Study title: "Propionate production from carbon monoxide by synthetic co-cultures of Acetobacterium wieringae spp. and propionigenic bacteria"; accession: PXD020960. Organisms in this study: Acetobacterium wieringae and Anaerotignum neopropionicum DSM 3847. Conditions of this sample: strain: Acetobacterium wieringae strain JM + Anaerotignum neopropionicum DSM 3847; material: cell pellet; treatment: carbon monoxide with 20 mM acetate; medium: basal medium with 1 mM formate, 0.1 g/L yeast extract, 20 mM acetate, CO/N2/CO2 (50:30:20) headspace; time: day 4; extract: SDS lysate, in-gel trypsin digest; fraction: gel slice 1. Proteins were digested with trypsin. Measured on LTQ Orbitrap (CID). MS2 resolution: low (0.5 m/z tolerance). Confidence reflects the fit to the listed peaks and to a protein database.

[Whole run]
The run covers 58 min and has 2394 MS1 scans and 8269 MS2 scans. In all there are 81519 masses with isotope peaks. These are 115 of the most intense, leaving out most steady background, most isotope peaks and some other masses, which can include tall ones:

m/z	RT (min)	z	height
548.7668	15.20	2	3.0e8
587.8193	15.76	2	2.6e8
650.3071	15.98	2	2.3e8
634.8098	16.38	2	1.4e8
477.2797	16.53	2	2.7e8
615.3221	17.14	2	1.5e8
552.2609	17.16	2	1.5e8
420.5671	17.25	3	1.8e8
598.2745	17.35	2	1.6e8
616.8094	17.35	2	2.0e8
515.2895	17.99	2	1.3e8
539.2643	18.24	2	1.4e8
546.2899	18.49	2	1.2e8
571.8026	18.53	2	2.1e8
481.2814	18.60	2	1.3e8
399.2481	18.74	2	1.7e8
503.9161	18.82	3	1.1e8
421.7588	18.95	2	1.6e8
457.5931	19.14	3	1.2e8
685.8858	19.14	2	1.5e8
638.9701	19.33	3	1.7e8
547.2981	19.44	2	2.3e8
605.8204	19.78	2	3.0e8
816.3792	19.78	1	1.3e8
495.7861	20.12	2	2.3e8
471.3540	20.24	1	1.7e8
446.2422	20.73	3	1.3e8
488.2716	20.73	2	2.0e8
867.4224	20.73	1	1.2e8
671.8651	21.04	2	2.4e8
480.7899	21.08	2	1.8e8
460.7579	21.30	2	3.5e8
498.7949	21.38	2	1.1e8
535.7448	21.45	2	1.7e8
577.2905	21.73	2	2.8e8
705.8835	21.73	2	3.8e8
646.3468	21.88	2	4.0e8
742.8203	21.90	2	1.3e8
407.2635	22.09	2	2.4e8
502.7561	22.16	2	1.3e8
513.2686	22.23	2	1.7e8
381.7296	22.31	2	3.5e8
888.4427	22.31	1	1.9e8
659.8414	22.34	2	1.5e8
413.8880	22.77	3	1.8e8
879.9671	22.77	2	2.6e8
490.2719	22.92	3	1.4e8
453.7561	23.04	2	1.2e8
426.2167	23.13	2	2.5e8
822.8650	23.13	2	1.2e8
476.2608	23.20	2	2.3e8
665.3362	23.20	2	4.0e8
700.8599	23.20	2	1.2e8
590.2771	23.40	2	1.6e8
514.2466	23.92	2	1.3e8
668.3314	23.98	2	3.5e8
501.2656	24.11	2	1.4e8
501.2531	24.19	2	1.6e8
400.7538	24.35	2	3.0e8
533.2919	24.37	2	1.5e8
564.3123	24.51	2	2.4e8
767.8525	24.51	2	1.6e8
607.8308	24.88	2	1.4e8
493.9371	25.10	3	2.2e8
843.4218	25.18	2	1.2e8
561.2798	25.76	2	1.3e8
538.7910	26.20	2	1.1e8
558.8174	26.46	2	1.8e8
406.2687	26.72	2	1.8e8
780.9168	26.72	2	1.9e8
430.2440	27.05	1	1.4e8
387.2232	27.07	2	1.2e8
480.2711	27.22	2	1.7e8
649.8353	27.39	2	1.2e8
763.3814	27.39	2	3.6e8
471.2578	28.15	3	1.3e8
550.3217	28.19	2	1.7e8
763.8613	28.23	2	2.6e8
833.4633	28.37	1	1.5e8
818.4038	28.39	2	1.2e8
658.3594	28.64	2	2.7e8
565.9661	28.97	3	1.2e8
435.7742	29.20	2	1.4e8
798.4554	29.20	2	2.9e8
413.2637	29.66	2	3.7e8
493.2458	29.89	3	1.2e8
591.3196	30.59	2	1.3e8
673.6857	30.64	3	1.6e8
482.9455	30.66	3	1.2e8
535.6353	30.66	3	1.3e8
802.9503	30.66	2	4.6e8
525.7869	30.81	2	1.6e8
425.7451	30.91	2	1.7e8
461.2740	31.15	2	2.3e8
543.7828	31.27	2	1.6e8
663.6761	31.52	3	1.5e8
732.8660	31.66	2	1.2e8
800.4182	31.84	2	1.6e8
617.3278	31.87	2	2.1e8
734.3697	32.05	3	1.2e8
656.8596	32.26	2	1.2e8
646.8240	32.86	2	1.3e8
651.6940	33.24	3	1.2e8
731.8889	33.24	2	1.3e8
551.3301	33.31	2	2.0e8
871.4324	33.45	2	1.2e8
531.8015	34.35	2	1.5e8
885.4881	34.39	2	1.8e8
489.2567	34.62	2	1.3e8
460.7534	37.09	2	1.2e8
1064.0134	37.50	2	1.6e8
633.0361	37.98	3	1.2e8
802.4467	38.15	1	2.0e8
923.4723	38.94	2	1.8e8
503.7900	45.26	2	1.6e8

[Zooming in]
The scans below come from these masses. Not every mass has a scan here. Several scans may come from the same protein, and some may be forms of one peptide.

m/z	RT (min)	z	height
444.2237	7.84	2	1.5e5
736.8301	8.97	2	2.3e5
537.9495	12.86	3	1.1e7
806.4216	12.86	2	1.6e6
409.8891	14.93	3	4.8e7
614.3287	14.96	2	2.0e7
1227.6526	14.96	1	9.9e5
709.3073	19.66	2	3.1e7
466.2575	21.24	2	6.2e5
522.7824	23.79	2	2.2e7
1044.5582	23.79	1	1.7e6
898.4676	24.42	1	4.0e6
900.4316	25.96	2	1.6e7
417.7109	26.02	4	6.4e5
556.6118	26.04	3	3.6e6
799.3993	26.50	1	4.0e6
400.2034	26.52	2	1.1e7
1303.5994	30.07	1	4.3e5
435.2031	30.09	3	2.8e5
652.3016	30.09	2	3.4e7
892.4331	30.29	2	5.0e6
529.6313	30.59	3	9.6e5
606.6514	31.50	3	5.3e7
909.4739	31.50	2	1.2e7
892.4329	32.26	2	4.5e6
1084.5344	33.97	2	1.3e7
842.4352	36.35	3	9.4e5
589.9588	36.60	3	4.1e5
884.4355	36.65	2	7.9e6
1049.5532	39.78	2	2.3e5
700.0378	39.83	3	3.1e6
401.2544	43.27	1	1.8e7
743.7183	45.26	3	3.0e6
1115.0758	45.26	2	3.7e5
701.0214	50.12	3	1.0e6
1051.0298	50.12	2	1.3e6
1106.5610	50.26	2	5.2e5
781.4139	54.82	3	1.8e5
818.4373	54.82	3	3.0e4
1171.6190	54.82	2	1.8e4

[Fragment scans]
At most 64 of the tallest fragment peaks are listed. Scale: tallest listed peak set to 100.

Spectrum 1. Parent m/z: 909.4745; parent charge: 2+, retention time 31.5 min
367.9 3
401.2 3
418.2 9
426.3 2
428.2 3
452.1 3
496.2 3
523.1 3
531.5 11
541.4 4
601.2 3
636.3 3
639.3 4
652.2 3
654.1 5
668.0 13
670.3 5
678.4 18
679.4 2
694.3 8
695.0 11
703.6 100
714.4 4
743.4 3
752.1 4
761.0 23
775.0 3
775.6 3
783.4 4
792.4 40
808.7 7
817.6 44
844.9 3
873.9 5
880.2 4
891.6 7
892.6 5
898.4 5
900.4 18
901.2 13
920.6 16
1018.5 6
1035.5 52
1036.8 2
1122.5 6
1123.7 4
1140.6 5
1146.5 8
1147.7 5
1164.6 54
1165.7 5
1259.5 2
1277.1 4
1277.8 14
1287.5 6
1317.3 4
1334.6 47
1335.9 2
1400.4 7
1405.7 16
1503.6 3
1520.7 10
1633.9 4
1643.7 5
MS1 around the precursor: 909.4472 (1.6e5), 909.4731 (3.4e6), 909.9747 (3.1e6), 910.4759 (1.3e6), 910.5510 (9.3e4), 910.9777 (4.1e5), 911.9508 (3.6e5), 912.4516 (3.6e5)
Match: AILDAGLEDKNFINER [99%]
Annotation: 401.2 is y3-NH3, 418.2 is y3, 541.4 is b6, 636.3 is b7-H2O, 639.3 is y10²⁺, 668.0 is y11²⁺, 678.4 is y5, 679.4 is y5 iso1, 703.6 is y12²⁺, 761.0 is y13²⁺, 783.4 is b8, 792.4 is y6, 817.6 is y14²⁺, 873.9 is y15²⁺, 898.4 is b9, 900.4 is parent-H2O²⁺, 901.2 is parent-NH3²⁺, 920.6 is y7, 1018.5 is y8-NH3, 1035.5 is y8, 1122.5 is b11-H2O, 1123.7 is b11-H2O iso1, 1140.6 is b11, 1146.5 is y9-H2O, 1164.6 is y9, 1165.7 is y9 iso1, 1277.8 is y10, 1334.6 is y11, 1405.7 is y12, 1503.6 is y13-NH3, 1520.7 is y13, 1633.9 is y14, 1643.7 is b15

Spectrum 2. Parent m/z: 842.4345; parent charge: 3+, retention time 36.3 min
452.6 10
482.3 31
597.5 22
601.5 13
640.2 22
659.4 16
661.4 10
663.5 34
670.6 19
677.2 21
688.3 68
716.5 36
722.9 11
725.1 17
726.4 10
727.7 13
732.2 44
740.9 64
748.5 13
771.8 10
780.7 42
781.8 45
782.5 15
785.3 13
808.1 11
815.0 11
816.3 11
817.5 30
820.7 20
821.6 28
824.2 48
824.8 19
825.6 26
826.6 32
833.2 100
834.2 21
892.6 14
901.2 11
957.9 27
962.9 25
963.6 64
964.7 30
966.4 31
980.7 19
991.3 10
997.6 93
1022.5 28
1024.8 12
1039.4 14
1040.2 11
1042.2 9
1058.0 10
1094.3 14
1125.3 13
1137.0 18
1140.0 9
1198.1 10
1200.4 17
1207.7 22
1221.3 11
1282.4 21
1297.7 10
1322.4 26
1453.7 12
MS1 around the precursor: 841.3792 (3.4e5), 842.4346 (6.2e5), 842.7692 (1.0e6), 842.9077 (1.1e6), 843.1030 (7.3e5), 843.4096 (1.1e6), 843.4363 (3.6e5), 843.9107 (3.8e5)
Match: YADVYLQIKPGTNVPLLNGM(+15.99)M(+15.99)R [90%]
Annotation: 482.3 is y8²⁺, 640.2 is y5, 716.5 is y13²⁺, 726.4 is y19³⁺, 732.2 is b13²⁺, 780.7 is y14²⁺, 781.8 is b14²⁺, 821.6 is b15-H2O²⁺, 901.2 is y16²⁺, 957.9 is y17²⁺, 963.6 is y8, 964.7 is y8 iso1, 966.4 is b8, 1039.4 is y18²⁺

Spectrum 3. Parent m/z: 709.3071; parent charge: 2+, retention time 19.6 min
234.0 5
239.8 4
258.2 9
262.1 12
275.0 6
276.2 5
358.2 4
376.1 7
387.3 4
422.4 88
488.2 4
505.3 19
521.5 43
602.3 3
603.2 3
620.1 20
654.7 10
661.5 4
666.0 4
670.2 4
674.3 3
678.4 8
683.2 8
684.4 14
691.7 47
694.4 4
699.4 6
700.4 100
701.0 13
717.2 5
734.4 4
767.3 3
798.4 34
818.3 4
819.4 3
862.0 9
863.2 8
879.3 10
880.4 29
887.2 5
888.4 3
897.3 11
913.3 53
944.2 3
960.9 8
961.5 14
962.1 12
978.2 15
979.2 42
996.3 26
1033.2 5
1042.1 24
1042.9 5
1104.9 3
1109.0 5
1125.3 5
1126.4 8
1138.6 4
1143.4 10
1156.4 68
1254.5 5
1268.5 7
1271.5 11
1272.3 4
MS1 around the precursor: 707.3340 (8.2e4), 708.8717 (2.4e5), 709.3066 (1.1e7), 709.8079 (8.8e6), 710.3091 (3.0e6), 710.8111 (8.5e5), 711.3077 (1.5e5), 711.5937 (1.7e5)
Match: C(+57.02)TNEDNYVFQK [99%]
Annotation: 234.0 is a2, 258.2 is y2-NH3, 262.1 is b2, 275.0 is y2, 358.2 is b3-H2O, 376.1 is b3, 422.4 is y3, 488.2 is b4-NH3, 505.3 is b4, 521.5 is y4, 602.3 is b5-H2O, 620.1 is b5, 684.4 is y5, 700.4 is parent-H2O²⁺, 717.2 is b6-NH3, 734.4 is b6, 798.4 is y6, 879.3 is b7-H2O, 880.4 is b7-NH3, 897.3 is b7, 913.3 is y7, 996.3 is b8, 1126.4 is b9-NH3, 1138.6 is y9-H2O, 1143.4 is b9, 1156.4 is y9, 1254.5 is b10-NH3, 1271.5 is b10

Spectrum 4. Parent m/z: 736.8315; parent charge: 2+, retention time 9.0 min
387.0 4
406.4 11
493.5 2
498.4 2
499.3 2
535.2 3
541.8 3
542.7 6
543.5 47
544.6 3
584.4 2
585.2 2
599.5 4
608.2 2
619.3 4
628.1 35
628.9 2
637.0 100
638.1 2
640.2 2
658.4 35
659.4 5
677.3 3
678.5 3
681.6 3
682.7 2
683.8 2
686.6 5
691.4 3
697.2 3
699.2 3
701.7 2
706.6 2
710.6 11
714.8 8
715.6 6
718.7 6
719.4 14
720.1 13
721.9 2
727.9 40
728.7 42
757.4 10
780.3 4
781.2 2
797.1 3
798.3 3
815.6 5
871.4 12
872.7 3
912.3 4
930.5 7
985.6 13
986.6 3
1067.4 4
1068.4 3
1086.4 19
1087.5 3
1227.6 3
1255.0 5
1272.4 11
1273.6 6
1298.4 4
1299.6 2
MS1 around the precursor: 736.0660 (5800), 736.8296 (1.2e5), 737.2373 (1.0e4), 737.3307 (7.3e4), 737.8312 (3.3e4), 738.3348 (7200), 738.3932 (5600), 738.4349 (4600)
Match: TVGETNNVDHC(+57.02)AR [99%]
Annotation: 406.4 is y3, 543.5 is y4, 544.6 is y4 iso1, 584.4 is b6-H2O, 628.1 is y11-H2O²⁺, 637.0 is y11²⁺, 658.4 is y5, 659.4 is y5 iso1, 727.9 is parent-H2O²⁺, 757.4 is y6, 815.6 is b8, 871.4 is y7, 930.5 is b9, 985.6 is y8, 986.6 is y8 iso1, 1086.4 is y9, 1087.5 is y9 iso1, 1227.6 is b11, 1272.4 is y11, 1273.6 is y11 iso1

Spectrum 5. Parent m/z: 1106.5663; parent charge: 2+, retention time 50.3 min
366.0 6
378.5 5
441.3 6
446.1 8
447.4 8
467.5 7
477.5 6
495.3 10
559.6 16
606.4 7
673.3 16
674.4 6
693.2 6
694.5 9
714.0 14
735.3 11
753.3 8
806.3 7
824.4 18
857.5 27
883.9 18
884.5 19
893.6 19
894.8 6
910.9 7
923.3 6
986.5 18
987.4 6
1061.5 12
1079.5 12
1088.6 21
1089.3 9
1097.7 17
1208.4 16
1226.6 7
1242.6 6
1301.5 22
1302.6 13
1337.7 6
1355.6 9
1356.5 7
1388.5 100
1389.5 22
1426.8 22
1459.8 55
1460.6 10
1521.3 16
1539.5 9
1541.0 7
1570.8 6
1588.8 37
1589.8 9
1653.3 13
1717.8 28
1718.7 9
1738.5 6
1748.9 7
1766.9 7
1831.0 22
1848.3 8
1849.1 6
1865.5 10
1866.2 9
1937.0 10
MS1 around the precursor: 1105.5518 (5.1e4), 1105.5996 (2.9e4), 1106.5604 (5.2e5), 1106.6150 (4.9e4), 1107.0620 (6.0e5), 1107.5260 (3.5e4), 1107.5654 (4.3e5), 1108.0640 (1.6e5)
Match: KN(-17.03)GVLEEASWEEALNLVAEK [60%]
Annotation: 446.1 is y4, 467.5 is a5, 477.5 is b5-H2O, 495.3 is b5, 559.6 is y5, 606.4 is b6-H2O, 673.3 is y6, 674.4 is y6 iso1, 714.0 is b13²⁺, 735.3 is b7-H2O, 753.3 is b7, 806.3 is b8-H2O, 824.4 is b8, 857.5 is y8, 893.6 is b9-H2O, 986.5 is y9, 987.4 is y9 iso1, 1079.5 is b10-H2O, 1097.7 is parent-H2O²⁺, 1226.6 is b11, 1301.5 is y11, 1302.6 is y11 iso1, 1337.7 is b12-H2O, 1355.6 is b12, 1356.5 is b12 iso1, 1388.5 is y12, 1389.5 is y12 iso1, 1426.8 is b13, 1459.8 is y13, 1460.6 is y13 iso1, 1570.8 is y14-H2O, 1588.8 is y14, 1589.8 is y14 iso1, 1717.8 is y15, 1718.7 is y15 iso1, 1748.9 is b16-H2O, 1766.9 is b16, 1831.0 is y16, 1866.2 is b17, 1937.0 is b18

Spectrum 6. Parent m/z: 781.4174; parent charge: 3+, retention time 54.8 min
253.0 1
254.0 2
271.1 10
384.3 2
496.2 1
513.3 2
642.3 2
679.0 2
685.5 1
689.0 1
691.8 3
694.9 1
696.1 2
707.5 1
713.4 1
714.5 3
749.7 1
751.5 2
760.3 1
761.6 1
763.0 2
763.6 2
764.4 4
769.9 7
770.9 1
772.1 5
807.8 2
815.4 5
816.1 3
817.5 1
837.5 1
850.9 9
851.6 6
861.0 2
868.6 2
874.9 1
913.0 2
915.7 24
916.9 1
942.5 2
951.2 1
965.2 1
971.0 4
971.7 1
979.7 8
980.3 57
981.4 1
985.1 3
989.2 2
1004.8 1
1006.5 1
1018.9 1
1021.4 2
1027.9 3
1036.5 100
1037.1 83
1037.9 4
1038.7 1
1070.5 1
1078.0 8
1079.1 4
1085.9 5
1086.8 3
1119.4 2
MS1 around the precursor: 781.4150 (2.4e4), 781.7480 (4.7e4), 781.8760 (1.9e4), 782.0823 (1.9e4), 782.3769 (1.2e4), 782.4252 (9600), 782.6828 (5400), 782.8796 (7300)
Match: NGVLEEASWEEALNLVAEKLK [90%]
Annotation: 271.1 is b3, 384.3 is b4, 513.3 is b5, 642.3 is b6, 850.9 is y15²⁺, 915.7 is y16²⁺, 971.0 is y17-H2O²⁺, 980.3 is y17²⁺, 1036.5 is y18²⁺

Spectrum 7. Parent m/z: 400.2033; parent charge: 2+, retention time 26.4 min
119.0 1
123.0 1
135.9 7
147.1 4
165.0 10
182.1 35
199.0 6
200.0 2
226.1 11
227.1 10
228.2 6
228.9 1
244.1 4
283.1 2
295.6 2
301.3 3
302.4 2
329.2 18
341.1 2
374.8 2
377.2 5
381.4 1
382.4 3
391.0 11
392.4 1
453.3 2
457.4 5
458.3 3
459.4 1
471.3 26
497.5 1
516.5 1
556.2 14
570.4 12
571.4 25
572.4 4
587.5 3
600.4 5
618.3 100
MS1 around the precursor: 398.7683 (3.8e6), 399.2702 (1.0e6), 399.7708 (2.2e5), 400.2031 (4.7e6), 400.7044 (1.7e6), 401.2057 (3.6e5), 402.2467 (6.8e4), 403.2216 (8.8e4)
Match: DKGGIFY [95%]
Annotation: 135.9 is imm Y, 165.0 is y1-NH3, 182.1 is y1, 226.1 is b2-H2O, 244.1 is b2, 329.2 is y2, 391.0 is parent-H2O²⁺, 471.3 is b5, 556.2 is y5, 600.4 is b6-H2O, 618.3 is b6

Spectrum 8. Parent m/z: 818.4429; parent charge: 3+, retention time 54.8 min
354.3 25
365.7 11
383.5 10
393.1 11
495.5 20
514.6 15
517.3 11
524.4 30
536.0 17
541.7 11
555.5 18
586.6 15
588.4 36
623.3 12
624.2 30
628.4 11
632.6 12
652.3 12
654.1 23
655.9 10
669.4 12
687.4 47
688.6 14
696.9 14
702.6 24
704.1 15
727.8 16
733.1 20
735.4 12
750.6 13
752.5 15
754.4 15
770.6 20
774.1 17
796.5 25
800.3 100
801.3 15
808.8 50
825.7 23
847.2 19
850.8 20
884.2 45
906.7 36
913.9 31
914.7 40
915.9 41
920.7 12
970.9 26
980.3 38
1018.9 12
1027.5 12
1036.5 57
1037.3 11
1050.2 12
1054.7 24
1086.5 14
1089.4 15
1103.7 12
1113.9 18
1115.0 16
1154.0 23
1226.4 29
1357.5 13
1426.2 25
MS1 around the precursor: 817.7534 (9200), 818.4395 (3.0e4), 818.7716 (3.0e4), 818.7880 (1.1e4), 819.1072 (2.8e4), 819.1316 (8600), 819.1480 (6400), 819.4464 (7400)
Relative to scan 6, this peptide measures about 111.08 Da heavier. The peaks in common include scan 6's y15²⁺, y16²⁺, y17²⁺ and y18²⁺. Moved by the same mass: scan 6's b5 to 624.2 (b6 here).
Match: KN(-17.03)GVLEEASWEEALNLVAEKLK [70%]
Annotation: 517.3 is y4, 588.4 is y5, 624.2 is b6, 669.4 is b12-H2O²⁺ or y6-H2O, 687.4 is y6, 735.4 is b7-H2O, 770.6 is b14²⁺, 800.3 is y7, 801.3 is y7 iso1, 850.8 is y15²⁺, 884.2 is b16²⁺, 914.7 is y8, 915.9 is y16²⁺, 980.3 is y17²⁺, 1027.5 is y9, 1036.5 is y18²⁺, 1086.5 is y19²⁺, 1154.0 is b21²⁺ or y21-H2O²⁺, 1226.4 is b11

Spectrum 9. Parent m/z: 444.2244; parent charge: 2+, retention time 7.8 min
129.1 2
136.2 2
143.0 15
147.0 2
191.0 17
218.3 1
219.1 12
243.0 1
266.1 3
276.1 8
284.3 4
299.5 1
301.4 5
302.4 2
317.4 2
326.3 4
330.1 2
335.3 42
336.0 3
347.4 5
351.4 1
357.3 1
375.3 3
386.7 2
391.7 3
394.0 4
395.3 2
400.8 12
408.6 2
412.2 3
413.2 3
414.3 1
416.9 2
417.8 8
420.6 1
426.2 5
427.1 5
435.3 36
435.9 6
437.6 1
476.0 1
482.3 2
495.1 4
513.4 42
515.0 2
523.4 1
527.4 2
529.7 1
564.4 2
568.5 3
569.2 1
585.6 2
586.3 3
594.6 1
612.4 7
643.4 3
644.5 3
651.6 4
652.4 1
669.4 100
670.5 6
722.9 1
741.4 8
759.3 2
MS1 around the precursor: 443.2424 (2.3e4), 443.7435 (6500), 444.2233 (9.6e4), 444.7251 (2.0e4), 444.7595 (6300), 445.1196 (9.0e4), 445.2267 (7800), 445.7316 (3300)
Match: SMGVTQHK [99%]
Annotation: 191.0 is a2, 219.1 is b2, 276.1 is b3, 284.3 is y2, 335.3 is y6²⁺, 375.3 is b4, 395.3 is y3-NH3, 400.8 is y7²⁺, 412.2 is y3, 435.3 is parent-H2O²⁺, 513.4 is y4, 586.3 is b6-H2O, 612.4 is y5, 669.4 is y6, 670.5 is y6 iso1, 741.4 is b7

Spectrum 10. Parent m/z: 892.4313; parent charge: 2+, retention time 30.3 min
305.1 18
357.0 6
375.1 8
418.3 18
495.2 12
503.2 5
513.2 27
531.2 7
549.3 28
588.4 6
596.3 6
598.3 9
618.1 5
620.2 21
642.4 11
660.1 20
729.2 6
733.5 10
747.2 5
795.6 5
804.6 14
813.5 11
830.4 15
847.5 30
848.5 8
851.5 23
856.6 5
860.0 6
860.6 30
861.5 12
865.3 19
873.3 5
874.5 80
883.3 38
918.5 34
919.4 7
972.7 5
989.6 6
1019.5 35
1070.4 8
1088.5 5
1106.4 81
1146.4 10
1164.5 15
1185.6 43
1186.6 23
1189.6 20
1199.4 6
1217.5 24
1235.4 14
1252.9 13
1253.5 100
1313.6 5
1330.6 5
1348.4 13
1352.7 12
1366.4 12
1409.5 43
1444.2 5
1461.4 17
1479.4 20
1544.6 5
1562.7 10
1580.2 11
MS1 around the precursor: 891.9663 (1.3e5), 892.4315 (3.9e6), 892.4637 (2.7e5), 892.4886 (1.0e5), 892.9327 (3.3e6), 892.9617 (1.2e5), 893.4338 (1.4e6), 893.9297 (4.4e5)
Match: TGTDGVM(+15.99)STANLAMLTGK [99%]
Annotation: 305.1 is y3, 357.0 is b4-H2O, 375.1 is b4, 418.3 is y4, 503.2 is a6, 513.2 is b6-H2O, 549.3 is y5, 620.2 is y6, 660.1 is b7-H2O, 733.5 is y7, 747.2 is b8-H2O, 804.6 is y16-H2O²⁺, 813.5 is y16²⁺, 830.4 is y8-NH3, 847.5 is y8, 848.5 is y8 iso1, 883.3 is parent-H2O²⁺, 918.5 is y9, 1019.5 is y10, 1088.5 is y11-H2O, 1106.4 is y11, 1146.4 is b12-H2O, 1164.5 is b12, 1217.5 is b13-H2O, 1235.4 is b13, 1253.5 is y12, 1348.4 is b14-H2O, 1352.7 is y13, 1366.4 is b14, 1409.5 is y14, 1479.4 is b15, 1562.7 is b16-H2O

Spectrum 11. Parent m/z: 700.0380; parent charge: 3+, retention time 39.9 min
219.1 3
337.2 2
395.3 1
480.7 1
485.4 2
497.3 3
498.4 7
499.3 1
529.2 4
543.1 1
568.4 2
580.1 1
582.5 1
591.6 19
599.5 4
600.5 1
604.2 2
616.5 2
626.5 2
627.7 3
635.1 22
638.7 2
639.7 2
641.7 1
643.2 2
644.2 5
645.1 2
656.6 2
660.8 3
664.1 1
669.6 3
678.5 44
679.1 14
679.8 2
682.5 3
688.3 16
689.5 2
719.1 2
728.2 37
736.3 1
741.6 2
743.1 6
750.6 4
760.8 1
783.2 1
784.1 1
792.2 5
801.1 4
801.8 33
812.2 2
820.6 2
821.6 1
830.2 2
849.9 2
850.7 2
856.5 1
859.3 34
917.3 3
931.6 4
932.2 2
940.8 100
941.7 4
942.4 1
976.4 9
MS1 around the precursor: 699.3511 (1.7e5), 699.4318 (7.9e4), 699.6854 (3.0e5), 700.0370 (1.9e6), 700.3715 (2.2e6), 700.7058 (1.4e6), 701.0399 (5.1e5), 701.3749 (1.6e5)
Match: FAYDFVSSPDRLTTPLIR [99%]
Annotation: 219.1 is b2, 485.4 is y8²⁺, 497.3 is b4, 498.4 is y4, 499.3 is y4 iso1, 591.6 is y10²⁺, 599.5 is y5, 600.5 is y5 iso1, 635.1 is y11²⁺, 643.2 is b11²⁺, 644.2 is b5, 645.1 is b5 iso1, 678.5 is y12²⁺, 682.5 is y6-H2O, 728.2 is y13²⁺, 743.1 is b6, 750.6 is b13²⁺, 801.8 is y14²⁺, 859.3 is y15²⁺, 917.3 is b8, 940.8 is y16²⁺, 976.4 is y17²⁺

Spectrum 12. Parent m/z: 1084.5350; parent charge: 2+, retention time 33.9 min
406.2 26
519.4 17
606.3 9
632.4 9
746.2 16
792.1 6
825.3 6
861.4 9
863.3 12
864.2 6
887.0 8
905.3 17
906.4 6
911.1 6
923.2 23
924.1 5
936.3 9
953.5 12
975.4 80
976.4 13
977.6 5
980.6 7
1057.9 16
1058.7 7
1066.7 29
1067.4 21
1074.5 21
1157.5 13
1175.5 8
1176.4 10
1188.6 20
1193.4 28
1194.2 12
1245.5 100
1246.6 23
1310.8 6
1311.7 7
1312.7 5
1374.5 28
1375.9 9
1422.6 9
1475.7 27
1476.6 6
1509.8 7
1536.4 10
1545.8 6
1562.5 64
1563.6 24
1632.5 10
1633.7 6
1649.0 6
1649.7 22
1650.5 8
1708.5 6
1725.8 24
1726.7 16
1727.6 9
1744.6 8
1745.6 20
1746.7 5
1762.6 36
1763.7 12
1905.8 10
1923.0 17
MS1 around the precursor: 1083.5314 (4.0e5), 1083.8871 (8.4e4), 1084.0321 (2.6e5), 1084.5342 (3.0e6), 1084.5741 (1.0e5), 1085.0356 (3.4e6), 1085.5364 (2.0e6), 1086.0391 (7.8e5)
Match: ITDIYSTEGNVNDNLLC(+57.02)VK [99%]
Annotation: 406.2 is y3, 519.4 is y4, 606.3 is b5, 632.4 is y5, 746.2 is y6, 861.4 is y7, 863.3 is y15²⁺, 905.3 is b8-H2O, 906.4 is b8-H2O iso1, 911.1 is y16-H2O²⁺, 923.2 is b8, 924.1 is b8 iso1, 975.4 is y8, 976.4 is y8 iso1, 980.6 is b9, 1074.5 is y9, 1175.5 is b11-H2O, 1176.4 is b11-NH3, 1188.6 is y10, 1193.4 is b11, 1194.2 is b11 iso1, 1245.5 is y11, 1246.6 is y11 iso1, 1374.5 is y12, 1422.6 is b13, 1475.7 is y13, 1476.6 is y13 iso1, 1536.4 is b14, 1545.8 is y14-NH3, 1562.5 is y14, 1563.6 is y14 iso1, 1649.7 is b15, 1708.5 is y15-NH3, 1725.8 is y15, 1726.7 is y15 iso1, 1744.6 is b16-H2O, 1762.6 is b16, 1763.7 is b16 iso1, 1905.8 is b17-NH3, 1923.0 is b17

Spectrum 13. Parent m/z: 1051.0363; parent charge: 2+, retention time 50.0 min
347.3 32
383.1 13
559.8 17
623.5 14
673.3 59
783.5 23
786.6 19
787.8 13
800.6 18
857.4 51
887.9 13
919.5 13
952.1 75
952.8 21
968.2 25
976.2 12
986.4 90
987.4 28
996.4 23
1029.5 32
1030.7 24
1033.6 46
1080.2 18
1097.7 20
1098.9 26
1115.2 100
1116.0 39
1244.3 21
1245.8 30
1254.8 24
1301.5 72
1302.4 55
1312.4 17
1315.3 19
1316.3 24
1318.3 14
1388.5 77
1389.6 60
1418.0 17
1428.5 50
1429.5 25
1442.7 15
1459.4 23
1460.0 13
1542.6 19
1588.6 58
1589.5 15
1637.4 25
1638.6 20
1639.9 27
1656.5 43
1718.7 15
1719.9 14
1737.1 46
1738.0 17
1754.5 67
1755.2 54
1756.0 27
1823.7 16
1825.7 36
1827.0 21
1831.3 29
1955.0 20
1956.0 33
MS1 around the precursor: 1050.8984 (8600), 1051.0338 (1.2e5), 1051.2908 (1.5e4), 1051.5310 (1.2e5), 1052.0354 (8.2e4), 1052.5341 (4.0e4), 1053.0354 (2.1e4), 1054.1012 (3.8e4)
Match: NGVLEEASWEEALNLVAEK [90%]
Annotation: 347.3 is y3, 673.3 is y6, 786.6 is y7, 857.4 is y8, 986.4 is y9, 987.4 is y9 iso1, 1115.2 is b10 or y10, 1244.3 is b11, 1301.5 is y11, 1302.4 is y11 iso1, 1315.3 is b12, 1388.5 is y12, 1389.6 is y12 iso1, 1428.5 is b13, 1429.5 is b13 iso1, 1442.7 is y13-NH3, 1459.4 is y13, 1542.6 is b14, 1588.6 is y14, 1589.5 is y14 iso1, 1754.5 is b16, 1825.7 is b17, 1955.0 is b18

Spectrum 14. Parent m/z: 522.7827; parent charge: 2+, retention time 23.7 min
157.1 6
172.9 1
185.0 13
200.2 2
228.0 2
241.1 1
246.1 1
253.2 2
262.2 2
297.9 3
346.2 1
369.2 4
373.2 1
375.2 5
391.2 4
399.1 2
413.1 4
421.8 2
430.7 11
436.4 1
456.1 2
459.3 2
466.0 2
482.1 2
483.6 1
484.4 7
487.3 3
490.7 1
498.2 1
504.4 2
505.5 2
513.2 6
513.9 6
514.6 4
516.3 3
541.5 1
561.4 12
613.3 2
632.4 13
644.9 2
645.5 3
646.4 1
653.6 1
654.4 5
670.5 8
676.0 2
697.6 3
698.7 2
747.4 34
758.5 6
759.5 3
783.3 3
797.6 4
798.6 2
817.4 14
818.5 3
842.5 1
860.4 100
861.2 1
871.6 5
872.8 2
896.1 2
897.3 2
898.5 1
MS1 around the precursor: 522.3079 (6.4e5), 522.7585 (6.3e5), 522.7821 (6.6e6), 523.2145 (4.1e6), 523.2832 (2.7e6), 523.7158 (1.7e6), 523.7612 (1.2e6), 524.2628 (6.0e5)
Compared with scan 1, the neutral mass is about 773.38 Da lighter. The peaks in common include scan 1's b8. Shifted by that mass: scan 1's y8 to 262.2 (y2 here), y9 to 391.2 (y3 here), y10 to 504.4 (y4 here), y11 to 561.4 (y5 here), y12 to 632.4 (y6 here).
Match: AILDAGLEDK [99%]
Annotation: 157.1 is a2, 185.0 is b2, 262.2 is y2, 391.2 is y3, 413.1 is b4, 430.7 is y8²⁺, 484.4 is b5, 504.4 is y4, 513.9 is parent-H2O²⁺, 561.4 is y5, 632.4 is y6, 654.4 is b7, 747.4 is y7, 783.3 is b8, 860.4 is y8, 861.2 is y8 iso1

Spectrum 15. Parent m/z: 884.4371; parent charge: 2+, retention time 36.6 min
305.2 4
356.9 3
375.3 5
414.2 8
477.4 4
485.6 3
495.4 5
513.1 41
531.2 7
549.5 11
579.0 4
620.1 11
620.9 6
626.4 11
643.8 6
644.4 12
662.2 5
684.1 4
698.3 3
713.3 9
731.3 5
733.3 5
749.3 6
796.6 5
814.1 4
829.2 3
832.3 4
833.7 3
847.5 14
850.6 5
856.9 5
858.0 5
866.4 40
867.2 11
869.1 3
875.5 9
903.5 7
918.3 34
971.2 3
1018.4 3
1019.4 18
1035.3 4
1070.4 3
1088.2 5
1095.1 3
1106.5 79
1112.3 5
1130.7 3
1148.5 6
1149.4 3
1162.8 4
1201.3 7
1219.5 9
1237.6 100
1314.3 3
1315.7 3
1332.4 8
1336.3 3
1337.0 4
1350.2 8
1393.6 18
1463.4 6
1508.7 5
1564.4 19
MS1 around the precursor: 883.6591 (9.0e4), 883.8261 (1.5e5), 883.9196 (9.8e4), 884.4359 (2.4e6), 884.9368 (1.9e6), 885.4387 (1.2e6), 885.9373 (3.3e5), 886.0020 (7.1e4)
Compared with scan 10, the neutral mass is about 15.99 Da lighter. Recurring here: scan 10's y3, y5, y6, y7, y8, y9, y10 and y11. Moved by the same mass: that scan's b12 to 1148.5, b13 to 1219.5, y12 to 1237.6, y14 to 1393.6.
Match: TGTDGVMSTANLAMLTGK [99%]
Annotation: 305.2 is y3, 356.9 is b4-H2O, 414.2 is b5-H2O, 513.1 is b6-H2O, 549.5 is y5, 620.1 is y6, 644.4 is b7-H2O, 662.2 is b7, 731.3 is b8-H2O, 733.3 is y7, 749.3 is b8, 832.3 is b9-H2O, 847.5 is y8, 875.5 is parent-H2O²⁺, 918.3 is y9, 1018.4 is b11-NH3, 1019.4 is y10, 1035.3 is b11, 1106.5 is y11, 1148.5 is b12, 1149.4 is b12 iso1, 1219.5 is b13, 1237.6 is y12, 1332.4 is b14-H2O, 1393.6 is y14, 1508.7 is y15, 1564.4 is b16

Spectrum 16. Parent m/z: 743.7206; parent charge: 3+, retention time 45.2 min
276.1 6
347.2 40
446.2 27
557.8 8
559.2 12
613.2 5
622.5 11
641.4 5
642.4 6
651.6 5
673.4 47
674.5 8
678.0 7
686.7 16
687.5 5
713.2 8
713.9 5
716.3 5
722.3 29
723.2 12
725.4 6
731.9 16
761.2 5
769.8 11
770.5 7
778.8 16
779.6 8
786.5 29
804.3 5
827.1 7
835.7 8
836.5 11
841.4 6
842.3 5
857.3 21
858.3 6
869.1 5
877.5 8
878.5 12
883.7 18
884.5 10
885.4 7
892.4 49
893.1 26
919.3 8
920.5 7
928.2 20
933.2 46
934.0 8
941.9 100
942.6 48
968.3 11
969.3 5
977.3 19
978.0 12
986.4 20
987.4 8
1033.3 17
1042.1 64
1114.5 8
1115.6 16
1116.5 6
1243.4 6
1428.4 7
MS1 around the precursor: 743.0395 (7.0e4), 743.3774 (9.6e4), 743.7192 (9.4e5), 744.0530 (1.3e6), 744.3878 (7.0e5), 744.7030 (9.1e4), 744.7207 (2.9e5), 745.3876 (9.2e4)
Compared with scan 13, this peptide measures about 128.08 Da heavier. Recurring here: scan 13's y3, y6, y7, y8 and y9.
Match: KNGVLEEASWEEALNLVAEK [99%]
Annotation: 276.1 is y2, 347.2 is y3, 446.2 is y4, 557.8 is b10²⁺, 559.2 is y5, 622.5 is b11²⁺, 641.4 is b6, 642.4 is y11-H2O²⁺, 651.6 is y11²⁺, 673.4 is y6, 674.5 is y6 iso1, 686.7 is b12²⁺, 713.2 is b13-H2O²⁺, 722.3 is b13²⁺, 769.8 is b14-H2O²⁺, 778.8 is b14²⁺, 786.5 is y7, 841.4 is b8, 857.3 is y8, 858.3 is y8 iso1, 883.7 is b16-H2O²⁺, 892.4 is b16²⁺, 928.2 is b9, 933.2 is b17-H2O²⁺, 941.9 is b17²⁺, 977.3 is b18²⁺, 986.4 is y9, 987.4 is y9 iso1, 1042.1 is b19²⁺, 1114.5 is b10, 1115.6 is y10, 1116.5 is y10 iso1, 1243.4 is b11

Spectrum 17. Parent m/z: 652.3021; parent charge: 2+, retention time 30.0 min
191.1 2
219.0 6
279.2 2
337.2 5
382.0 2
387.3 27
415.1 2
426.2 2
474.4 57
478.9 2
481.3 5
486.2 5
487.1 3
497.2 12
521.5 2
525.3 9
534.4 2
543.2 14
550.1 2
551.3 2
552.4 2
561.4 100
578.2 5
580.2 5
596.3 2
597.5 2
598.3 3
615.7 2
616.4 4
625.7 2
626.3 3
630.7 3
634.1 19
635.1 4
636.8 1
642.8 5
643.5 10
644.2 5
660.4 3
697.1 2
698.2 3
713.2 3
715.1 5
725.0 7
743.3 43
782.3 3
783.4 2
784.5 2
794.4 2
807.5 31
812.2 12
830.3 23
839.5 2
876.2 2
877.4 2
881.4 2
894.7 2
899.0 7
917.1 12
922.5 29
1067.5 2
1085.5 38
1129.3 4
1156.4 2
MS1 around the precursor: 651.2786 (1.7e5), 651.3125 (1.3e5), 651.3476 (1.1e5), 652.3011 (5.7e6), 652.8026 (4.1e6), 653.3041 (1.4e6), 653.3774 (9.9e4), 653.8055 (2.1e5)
Against scan 11, the neutral mass is about 794.50 Da lighter. Shared peaks include scan 11's b2, b4, b5, b6 and b8.
Match: FAYDFVSSPDR [99%]
Annotation: 219.0 is b2, 382.0 is b3, 387.3 is y3, 474.4 is y4, 497.2 is b4, 543.2 is y9²⁺ or y5-H2O, 561.4 is y5, 626.3 is b5-H2O, 643.5 is parent-H2O²⁺, 644.2 is b5, 660.4 is y6, 743.3 is b6, 807.5 is y7, 812.2 is b7-H2O, 830.3 is b7, 917.1 is b8, 922.5 is y8, 1067.5 is y9-H2O, 1085.5 is y9

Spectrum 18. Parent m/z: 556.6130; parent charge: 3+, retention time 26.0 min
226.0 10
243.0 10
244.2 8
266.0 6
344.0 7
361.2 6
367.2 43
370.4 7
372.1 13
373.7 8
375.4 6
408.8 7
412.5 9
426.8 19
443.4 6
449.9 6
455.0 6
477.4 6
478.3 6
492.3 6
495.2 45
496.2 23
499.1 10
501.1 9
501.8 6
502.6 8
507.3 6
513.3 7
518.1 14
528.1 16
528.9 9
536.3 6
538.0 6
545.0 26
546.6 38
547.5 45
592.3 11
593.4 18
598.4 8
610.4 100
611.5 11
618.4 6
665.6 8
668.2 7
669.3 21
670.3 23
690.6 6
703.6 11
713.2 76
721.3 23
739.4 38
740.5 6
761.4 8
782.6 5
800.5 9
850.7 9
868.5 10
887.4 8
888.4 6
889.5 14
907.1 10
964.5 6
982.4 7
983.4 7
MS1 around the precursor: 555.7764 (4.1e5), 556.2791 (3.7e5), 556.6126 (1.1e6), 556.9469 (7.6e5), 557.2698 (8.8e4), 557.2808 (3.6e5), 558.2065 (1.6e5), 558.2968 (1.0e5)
Relative to scan 9, the neutral mass is about 780.38 Da heavier. Shared peaks include scan 9's y3, y4 and y6.
Match: DKGGIFYSMGVTQHK [95%]
Annotation: 412.5 is y3, 513.3 is y4, 618.4 is b6, 669.3 is y6, 713.2 is y13²⁺, 761.4 is b14²⁺, 800.5 is y7, 868.5 is b8, 887.4 is y8, 982.4 is b9-NH3

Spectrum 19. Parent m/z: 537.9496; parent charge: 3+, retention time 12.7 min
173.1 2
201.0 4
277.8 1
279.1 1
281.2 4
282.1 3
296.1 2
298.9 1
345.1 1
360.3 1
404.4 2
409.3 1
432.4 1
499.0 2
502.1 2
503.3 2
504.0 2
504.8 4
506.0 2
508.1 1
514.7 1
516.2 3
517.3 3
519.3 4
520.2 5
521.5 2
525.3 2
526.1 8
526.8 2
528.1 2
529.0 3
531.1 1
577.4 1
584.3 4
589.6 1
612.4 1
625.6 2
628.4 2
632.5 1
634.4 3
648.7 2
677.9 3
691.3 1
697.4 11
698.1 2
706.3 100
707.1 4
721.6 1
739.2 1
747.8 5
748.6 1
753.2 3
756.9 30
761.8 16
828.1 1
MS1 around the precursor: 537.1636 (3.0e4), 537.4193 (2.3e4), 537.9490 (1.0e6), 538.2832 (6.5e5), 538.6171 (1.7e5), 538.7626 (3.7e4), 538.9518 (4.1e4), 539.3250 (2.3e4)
Match: VTGSNTTETHPVIGAK [99%]
Annotation: 526.8 is y10²⁺, 584.3 is y6, 634.4 is y12²⁺, 677.9 is y13²⁺, 697.4 is y14-H2O²⁺, 706.3 is y14²⁺, 756.9 is y15²⁺

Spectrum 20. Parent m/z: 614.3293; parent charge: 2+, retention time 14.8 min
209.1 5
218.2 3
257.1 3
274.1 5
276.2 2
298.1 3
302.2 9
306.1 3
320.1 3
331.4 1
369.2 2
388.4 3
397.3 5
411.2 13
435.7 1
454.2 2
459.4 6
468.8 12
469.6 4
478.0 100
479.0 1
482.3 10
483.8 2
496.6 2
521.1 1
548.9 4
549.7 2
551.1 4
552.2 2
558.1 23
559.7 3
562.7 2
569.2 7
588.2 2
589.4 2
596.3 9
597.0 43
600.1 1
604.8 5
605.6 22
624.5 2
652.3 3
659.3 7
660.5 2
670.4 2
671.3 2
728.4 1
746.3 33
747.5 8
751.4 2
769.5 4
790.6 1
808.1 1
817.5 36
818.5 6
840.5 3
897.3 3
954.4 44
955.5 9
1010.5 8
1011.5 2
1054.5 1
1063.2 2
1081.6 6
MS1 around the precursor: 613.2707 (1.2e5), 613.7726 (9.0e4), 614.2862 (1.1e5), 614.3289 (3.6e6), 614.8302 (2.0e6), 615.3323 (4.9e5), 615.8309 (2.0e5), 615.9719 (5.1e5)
Match: LC(+57.02)HASTVAGLAK [99%]
Annotation: 218.2 is y2, 274.1 is b2, 388.4 is y4, 411.2 is b3, 459.4 is y5, 468.8 is y10-H2O²⁺, 478.0 is y10²⁺, 482.3 is b4, 551.1 is b5-H2O, 552.2 is b5-H2O iso1, 558.1 is y11²⁺ or y6, 569.2 is b5, 605.6 is parent-H2O²⁺, 652.3 is b6-H2O, 659.3 is y7, 660.5 is y7 iso1, 746.3 is y8, 747.5 is y8 iso1, 751.4 is b7-H2O, 769.5 is b7, 817.5 is y9, 818.5 is y9 iso1, 840.5 is b8, 897.3 is b9, 954.4 is y10, 955.5 is y10 iso1, 1010.5 is b10, 1011.5 is b10 iso1, 1081.6 is b11

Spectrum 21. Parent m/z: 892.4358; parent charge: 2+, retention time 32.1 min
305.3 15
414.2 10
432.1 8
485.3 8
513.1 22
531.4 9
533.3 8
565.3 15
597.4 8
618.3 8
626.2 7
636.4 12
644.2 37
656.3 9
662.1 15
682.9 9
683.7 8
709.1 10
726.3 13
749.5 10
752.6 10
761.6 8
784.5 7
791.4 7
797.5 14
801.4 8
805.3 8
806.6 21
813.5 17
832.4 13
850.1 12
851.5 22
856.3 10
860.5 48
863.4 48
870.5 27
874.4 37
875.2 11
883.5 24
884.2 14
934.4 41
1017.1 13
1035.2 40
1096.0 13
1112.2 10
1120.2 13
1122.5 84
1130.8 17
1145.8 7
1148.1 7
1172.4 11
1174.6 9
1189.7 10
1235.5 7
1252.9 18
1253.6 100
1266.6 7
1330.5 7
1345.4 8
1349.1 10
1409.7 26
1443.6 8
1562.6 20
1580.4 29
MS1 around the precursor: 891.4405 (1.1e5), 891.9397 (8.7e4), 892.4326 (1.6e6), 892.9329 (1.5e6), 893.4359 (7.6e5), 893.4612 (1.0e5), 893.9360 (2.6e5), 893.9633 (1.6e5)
Same precursor as scan 10, but 2 min later. A modification may sit on another residue here, which would move the fragments between the two sites. Shared peaks include that scan's y3, y12, y14 and y16²⁺.
Match: TGTDGVMSTANLAM(+15.99)LTGK [99%]
Annotation: 305.3 is y3, 414.2 is b5-H2O, 432.1 is b5, 513.1 is b6-H2O, 531.4 is b6, 565.3 is y5, 618.3 is y6-H2O or y12-H2O²⁺, 636.4 is y6, 644.2 is b7-H2O, 662.1 is b7, 749.5 is y7, 813.5 is y16²⁺, 832.4 is b9-H2O, 850.1 is b9, 863.4 is y8, 883.5 is parent-H2O²⁺, 884.2 is parent-NH3²⁺, 934.4 is y9, 1035.2 is b11 or y10, 1122.5 is y11, 1235.5 is y12-H2O, 1253.6 is y12, 1409.7 is y14, 1562.6 is b16-H2O, 1580.4 is b16

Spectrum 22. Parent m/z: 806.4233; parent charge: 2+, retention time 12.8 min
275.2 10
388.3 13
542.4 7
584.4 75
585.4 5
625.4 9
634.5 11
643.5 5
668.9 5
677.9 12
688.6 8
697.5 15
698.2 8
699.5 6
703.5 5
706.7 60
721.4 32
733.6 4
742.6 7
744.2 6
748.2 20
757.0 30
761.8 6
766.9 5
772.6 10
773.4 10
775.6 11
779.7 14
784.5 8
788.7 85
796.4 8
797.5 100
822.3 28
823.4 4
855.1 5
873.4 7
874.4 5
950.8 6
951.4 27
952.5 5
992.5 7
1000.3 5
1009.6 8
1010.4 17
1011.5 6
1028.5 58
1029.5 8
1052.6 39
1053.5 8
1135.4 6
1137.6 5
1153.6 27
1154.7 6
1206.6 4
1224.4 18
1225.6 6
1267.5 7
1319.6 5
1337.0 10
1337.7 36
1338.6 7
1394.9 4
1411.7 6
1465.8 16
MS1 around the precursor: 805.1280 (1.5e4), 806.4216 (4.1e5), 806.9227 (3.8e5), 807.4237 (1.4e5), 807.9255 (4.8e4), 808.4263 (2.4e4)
Same neutral mass as scan 19, in a different charge state and at about the same time. The peaks in common include scan 19's y6, y12²⁺, y13²⁺, y14²⁺ and y15²⁺.
Match: VTGSNTTETHPVIGAK [99%]
Annotation: 275.2 is y3, 388.3 is y4, 542.4 is b6-H2O, 584.4 is y6, 585.4 is y6 iso1, 625.4 is y12-H2O²⁺, 634.5 is y12²⁺, 643.5 is b7-H2O, 677.9 is y13²⁺, 697.5 is y14-H2O²⁺, 703.5 is y7-H2O, 706.7 is y14²⁺, 721.4 is y7, 748.2 is y15-H2O²⁺, 757.0 is y15²⁺, 772.6 is b8-H2O, 797.5 is parent-H2O²⁺, 822.3 is y8, 823.4 is y8 iso1, 873.4 is b9-H2O, 951.4 is y9, 952.5 is y9 iso1, 1010.4 is b10-H2O, 1028.5 is b10, 1029.5 is b10 iso1, 1052.6 is y10, 1053.5 is y10 iso1, 1153.6 is y11, 1154.7 is y11 iso1, 1206.6 is b12-H2O, 1224.4 is b12, 1267.5 is y12, 1319.6 is b13-H2O, 1337.7 is b13, 1338.6 is b13 iso1, 1411.7 is y14, 1465.8 is b15

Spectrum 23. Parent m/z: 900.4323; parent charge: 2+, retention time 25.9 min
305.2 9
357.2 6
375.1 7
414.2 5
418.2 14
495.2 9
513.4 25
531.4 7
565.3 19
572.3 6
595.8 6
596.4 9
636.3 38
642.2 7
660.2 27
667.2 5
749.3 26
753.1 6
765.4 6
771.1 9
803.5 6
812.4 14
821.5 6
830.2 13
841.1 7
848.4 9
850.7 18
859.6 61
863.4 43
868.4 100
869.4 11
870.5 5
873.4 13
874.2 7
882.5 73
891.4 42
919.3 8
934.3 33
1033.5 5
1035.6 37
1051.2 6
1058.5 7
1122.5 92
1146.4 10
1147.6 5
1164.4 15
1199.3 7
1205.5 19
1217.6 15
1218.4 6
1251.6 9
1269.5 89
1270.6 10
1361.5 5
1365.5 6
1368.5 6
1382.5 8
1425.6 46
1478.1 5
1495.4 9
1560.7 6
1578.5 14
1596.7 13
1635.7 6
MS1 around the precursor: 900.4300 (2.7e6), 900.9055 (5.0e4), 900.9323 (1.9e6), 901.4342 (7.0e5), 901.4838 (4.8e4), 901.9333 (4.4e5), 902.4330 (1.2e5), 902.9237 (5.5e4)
Compared with scan 21, this peptide measures about 15.99 Da heavier. Shared peaks include that scan's y3, y5, y6, y7, y8, y9 and y11. Moved by the same mass, divided by the ion's charge: that scan's b16 to 1596.7, y12 to 1269.5, y14 to 1425.6, y16²⁺ to 821.5.
Match: TGTDGVM(+15.99)STANLAM(+15.99)LTGK [99%]
Annotation: 305.2 is y3, 357.2 is b4-H2O, 375.1 is b4, 414.2 is b5-H2O, 418.2 is y4, 565.3 is y5, 636.3 is y6, 660.2 is b7-H2O, 749.3 is y7, 765.4 is b8, 771.1 is y15²⁺, 812.4 is y16-H2O²⁺, 821.5 is y16²⁺, 848.4 is b9-H2O, 863.4 is y8, 891.4 is parent-H2O²⁺, 919.3 is b10-H2O, 934.3 is y9, 1033.5 is b11-H2O, 1035.6 is y10, 1051.2 is b11, 1122.5 is y11, 1146.4 is b12-H2O, 1164.4 is b12, 1217.6 is b13-H2O, 1251.6 is y12-H2O, 1269.5 is y12, 1270.6 is y12 iso1, 1365.5 is b14-NH3, 1368.5 is y13, 1382.5 is b14, 1425.6 is y14, 1495.4 is b15, 1578.5 is b16-H2O, 1596.7 is b16, 1635.7 is b17-H2O

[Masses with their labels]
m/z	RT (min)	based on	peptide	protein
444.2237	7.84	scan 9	SMGVTQHK	fdhF
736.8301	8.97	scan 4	TVGETNNVDHC(+57.02)AR	fdhF
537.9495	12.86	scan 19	VTGSNTTETHPVIGAK	fdhF
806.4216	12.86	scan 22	VTGSNTTETHPVIGAK	fdhF
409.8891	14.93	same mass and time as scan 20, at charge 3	LC(+57.02)HASTVAGLAK	fdhF
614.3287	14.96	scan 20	LC(+57.02)HASTVAGLAK	fdhF
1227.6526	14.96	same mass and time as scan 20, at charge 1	LC(+57.02)HASTVAGLAK	fdhF
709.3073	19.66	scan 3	C(+57.02)TNEDNYVFQK	fdhF
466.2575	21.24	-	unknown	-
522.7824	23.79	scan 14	AILDAGLEDK	fdhF
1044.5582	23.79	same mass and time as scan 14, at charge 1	AILDAGLEDK	fdhF
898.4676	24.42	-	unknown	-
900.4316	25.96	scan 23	TGTDGVM(+15.99)STANLAM(+15.99)LTGK	fdhF
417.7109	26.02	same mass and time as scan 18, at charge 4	DKGGIFYSMGVTQHK	fdhF
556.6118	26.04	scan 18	DKGGIFYSMGVTQHK	fdhF
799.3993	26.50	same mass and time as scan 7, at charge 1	DKGGIFY	fdhF
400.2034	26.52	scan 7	DKGGIFY	fdhF
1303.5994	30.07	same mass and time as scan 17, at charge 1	FAYDFVSSPDR	fdhF
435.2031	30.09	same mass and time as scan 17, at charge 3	FAYDFVSSPDR	fdhF
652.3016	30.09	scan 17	FAYDFVSSPDR	fdhF
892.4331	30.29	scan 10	TGTDGVM(+15.99)STANLAMLTGK	fdhF
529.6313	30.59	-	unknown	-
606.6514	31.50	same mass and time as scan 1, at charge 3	AILDAGLEDKNFINER	fdhF
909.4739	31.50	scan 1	AILDAGLEDKNFINER	fdhF
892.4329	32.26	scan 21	TGTDGVMSTANLAM(+15.99)LTGK	fdhF
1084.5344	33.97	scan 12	ITDIYSTEGNVNDNLLC(+57.02)VK	fdhF
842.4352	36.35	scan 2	YADVYLQIKPGTNVPLLNGM(+15.99)M(+15.99)R	fdhF
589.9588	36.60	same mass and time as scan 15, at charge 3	TGTDGVMSTANLAMLTGK	fdhF
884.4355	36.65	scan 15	TGTDGVMSTANLAMLTGK	fdhF
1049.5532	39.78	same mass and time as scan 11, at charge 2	FAYDFVSSPDRLTTPLIR	fdhF
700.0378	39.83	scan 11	FAYDFVSSPDRLTTPLIR	fdhF
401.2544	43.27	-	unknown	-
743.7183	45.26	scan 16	KNGVLEEASWEEALNLVAEK	fdhF
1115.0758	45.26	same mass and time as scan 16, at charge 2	KNGVLEEASWEEALNLVAEK	fdhF
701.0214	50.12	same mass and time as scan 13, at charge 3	NGVLEEASWEEALNLVAEK	fdhF
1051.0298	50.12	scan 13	NGVLEEASWEEALNLVAEK	fdhF
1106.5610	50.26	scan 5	KN(-17.03)GVLEEASWEEALNLVAEK (uncertain)	fdhF, if the peptide is right
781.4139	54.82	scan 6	NGVLEEASWEEALNLVAEKLK	fdhF
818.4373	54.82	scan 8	KN(-17.03)GVLEEASWEEALNLVAEKLK (uncertain)	fdhF, if the peptide is right
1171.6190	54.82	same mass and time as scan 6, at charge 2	NGVLEEASWEEALNLVAEKLK	fdhF

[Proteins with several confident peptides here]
- Scans 1, 2, 3, 4, 6, 7, 9, 10, 11, 12, 13, 14, 15, 16, 17, 18, 19, 20, 21, 22 and 23: 17 peptides of Formate dehydrogenase subunit alpha (fdhF, A0A1F2PKE7). These scans cover residues 243-261, 264-303, 321-331, 335-359, 381-396, 420-457 and 498-530 of its 891 residues. Scans 5 and 8 may belong here too.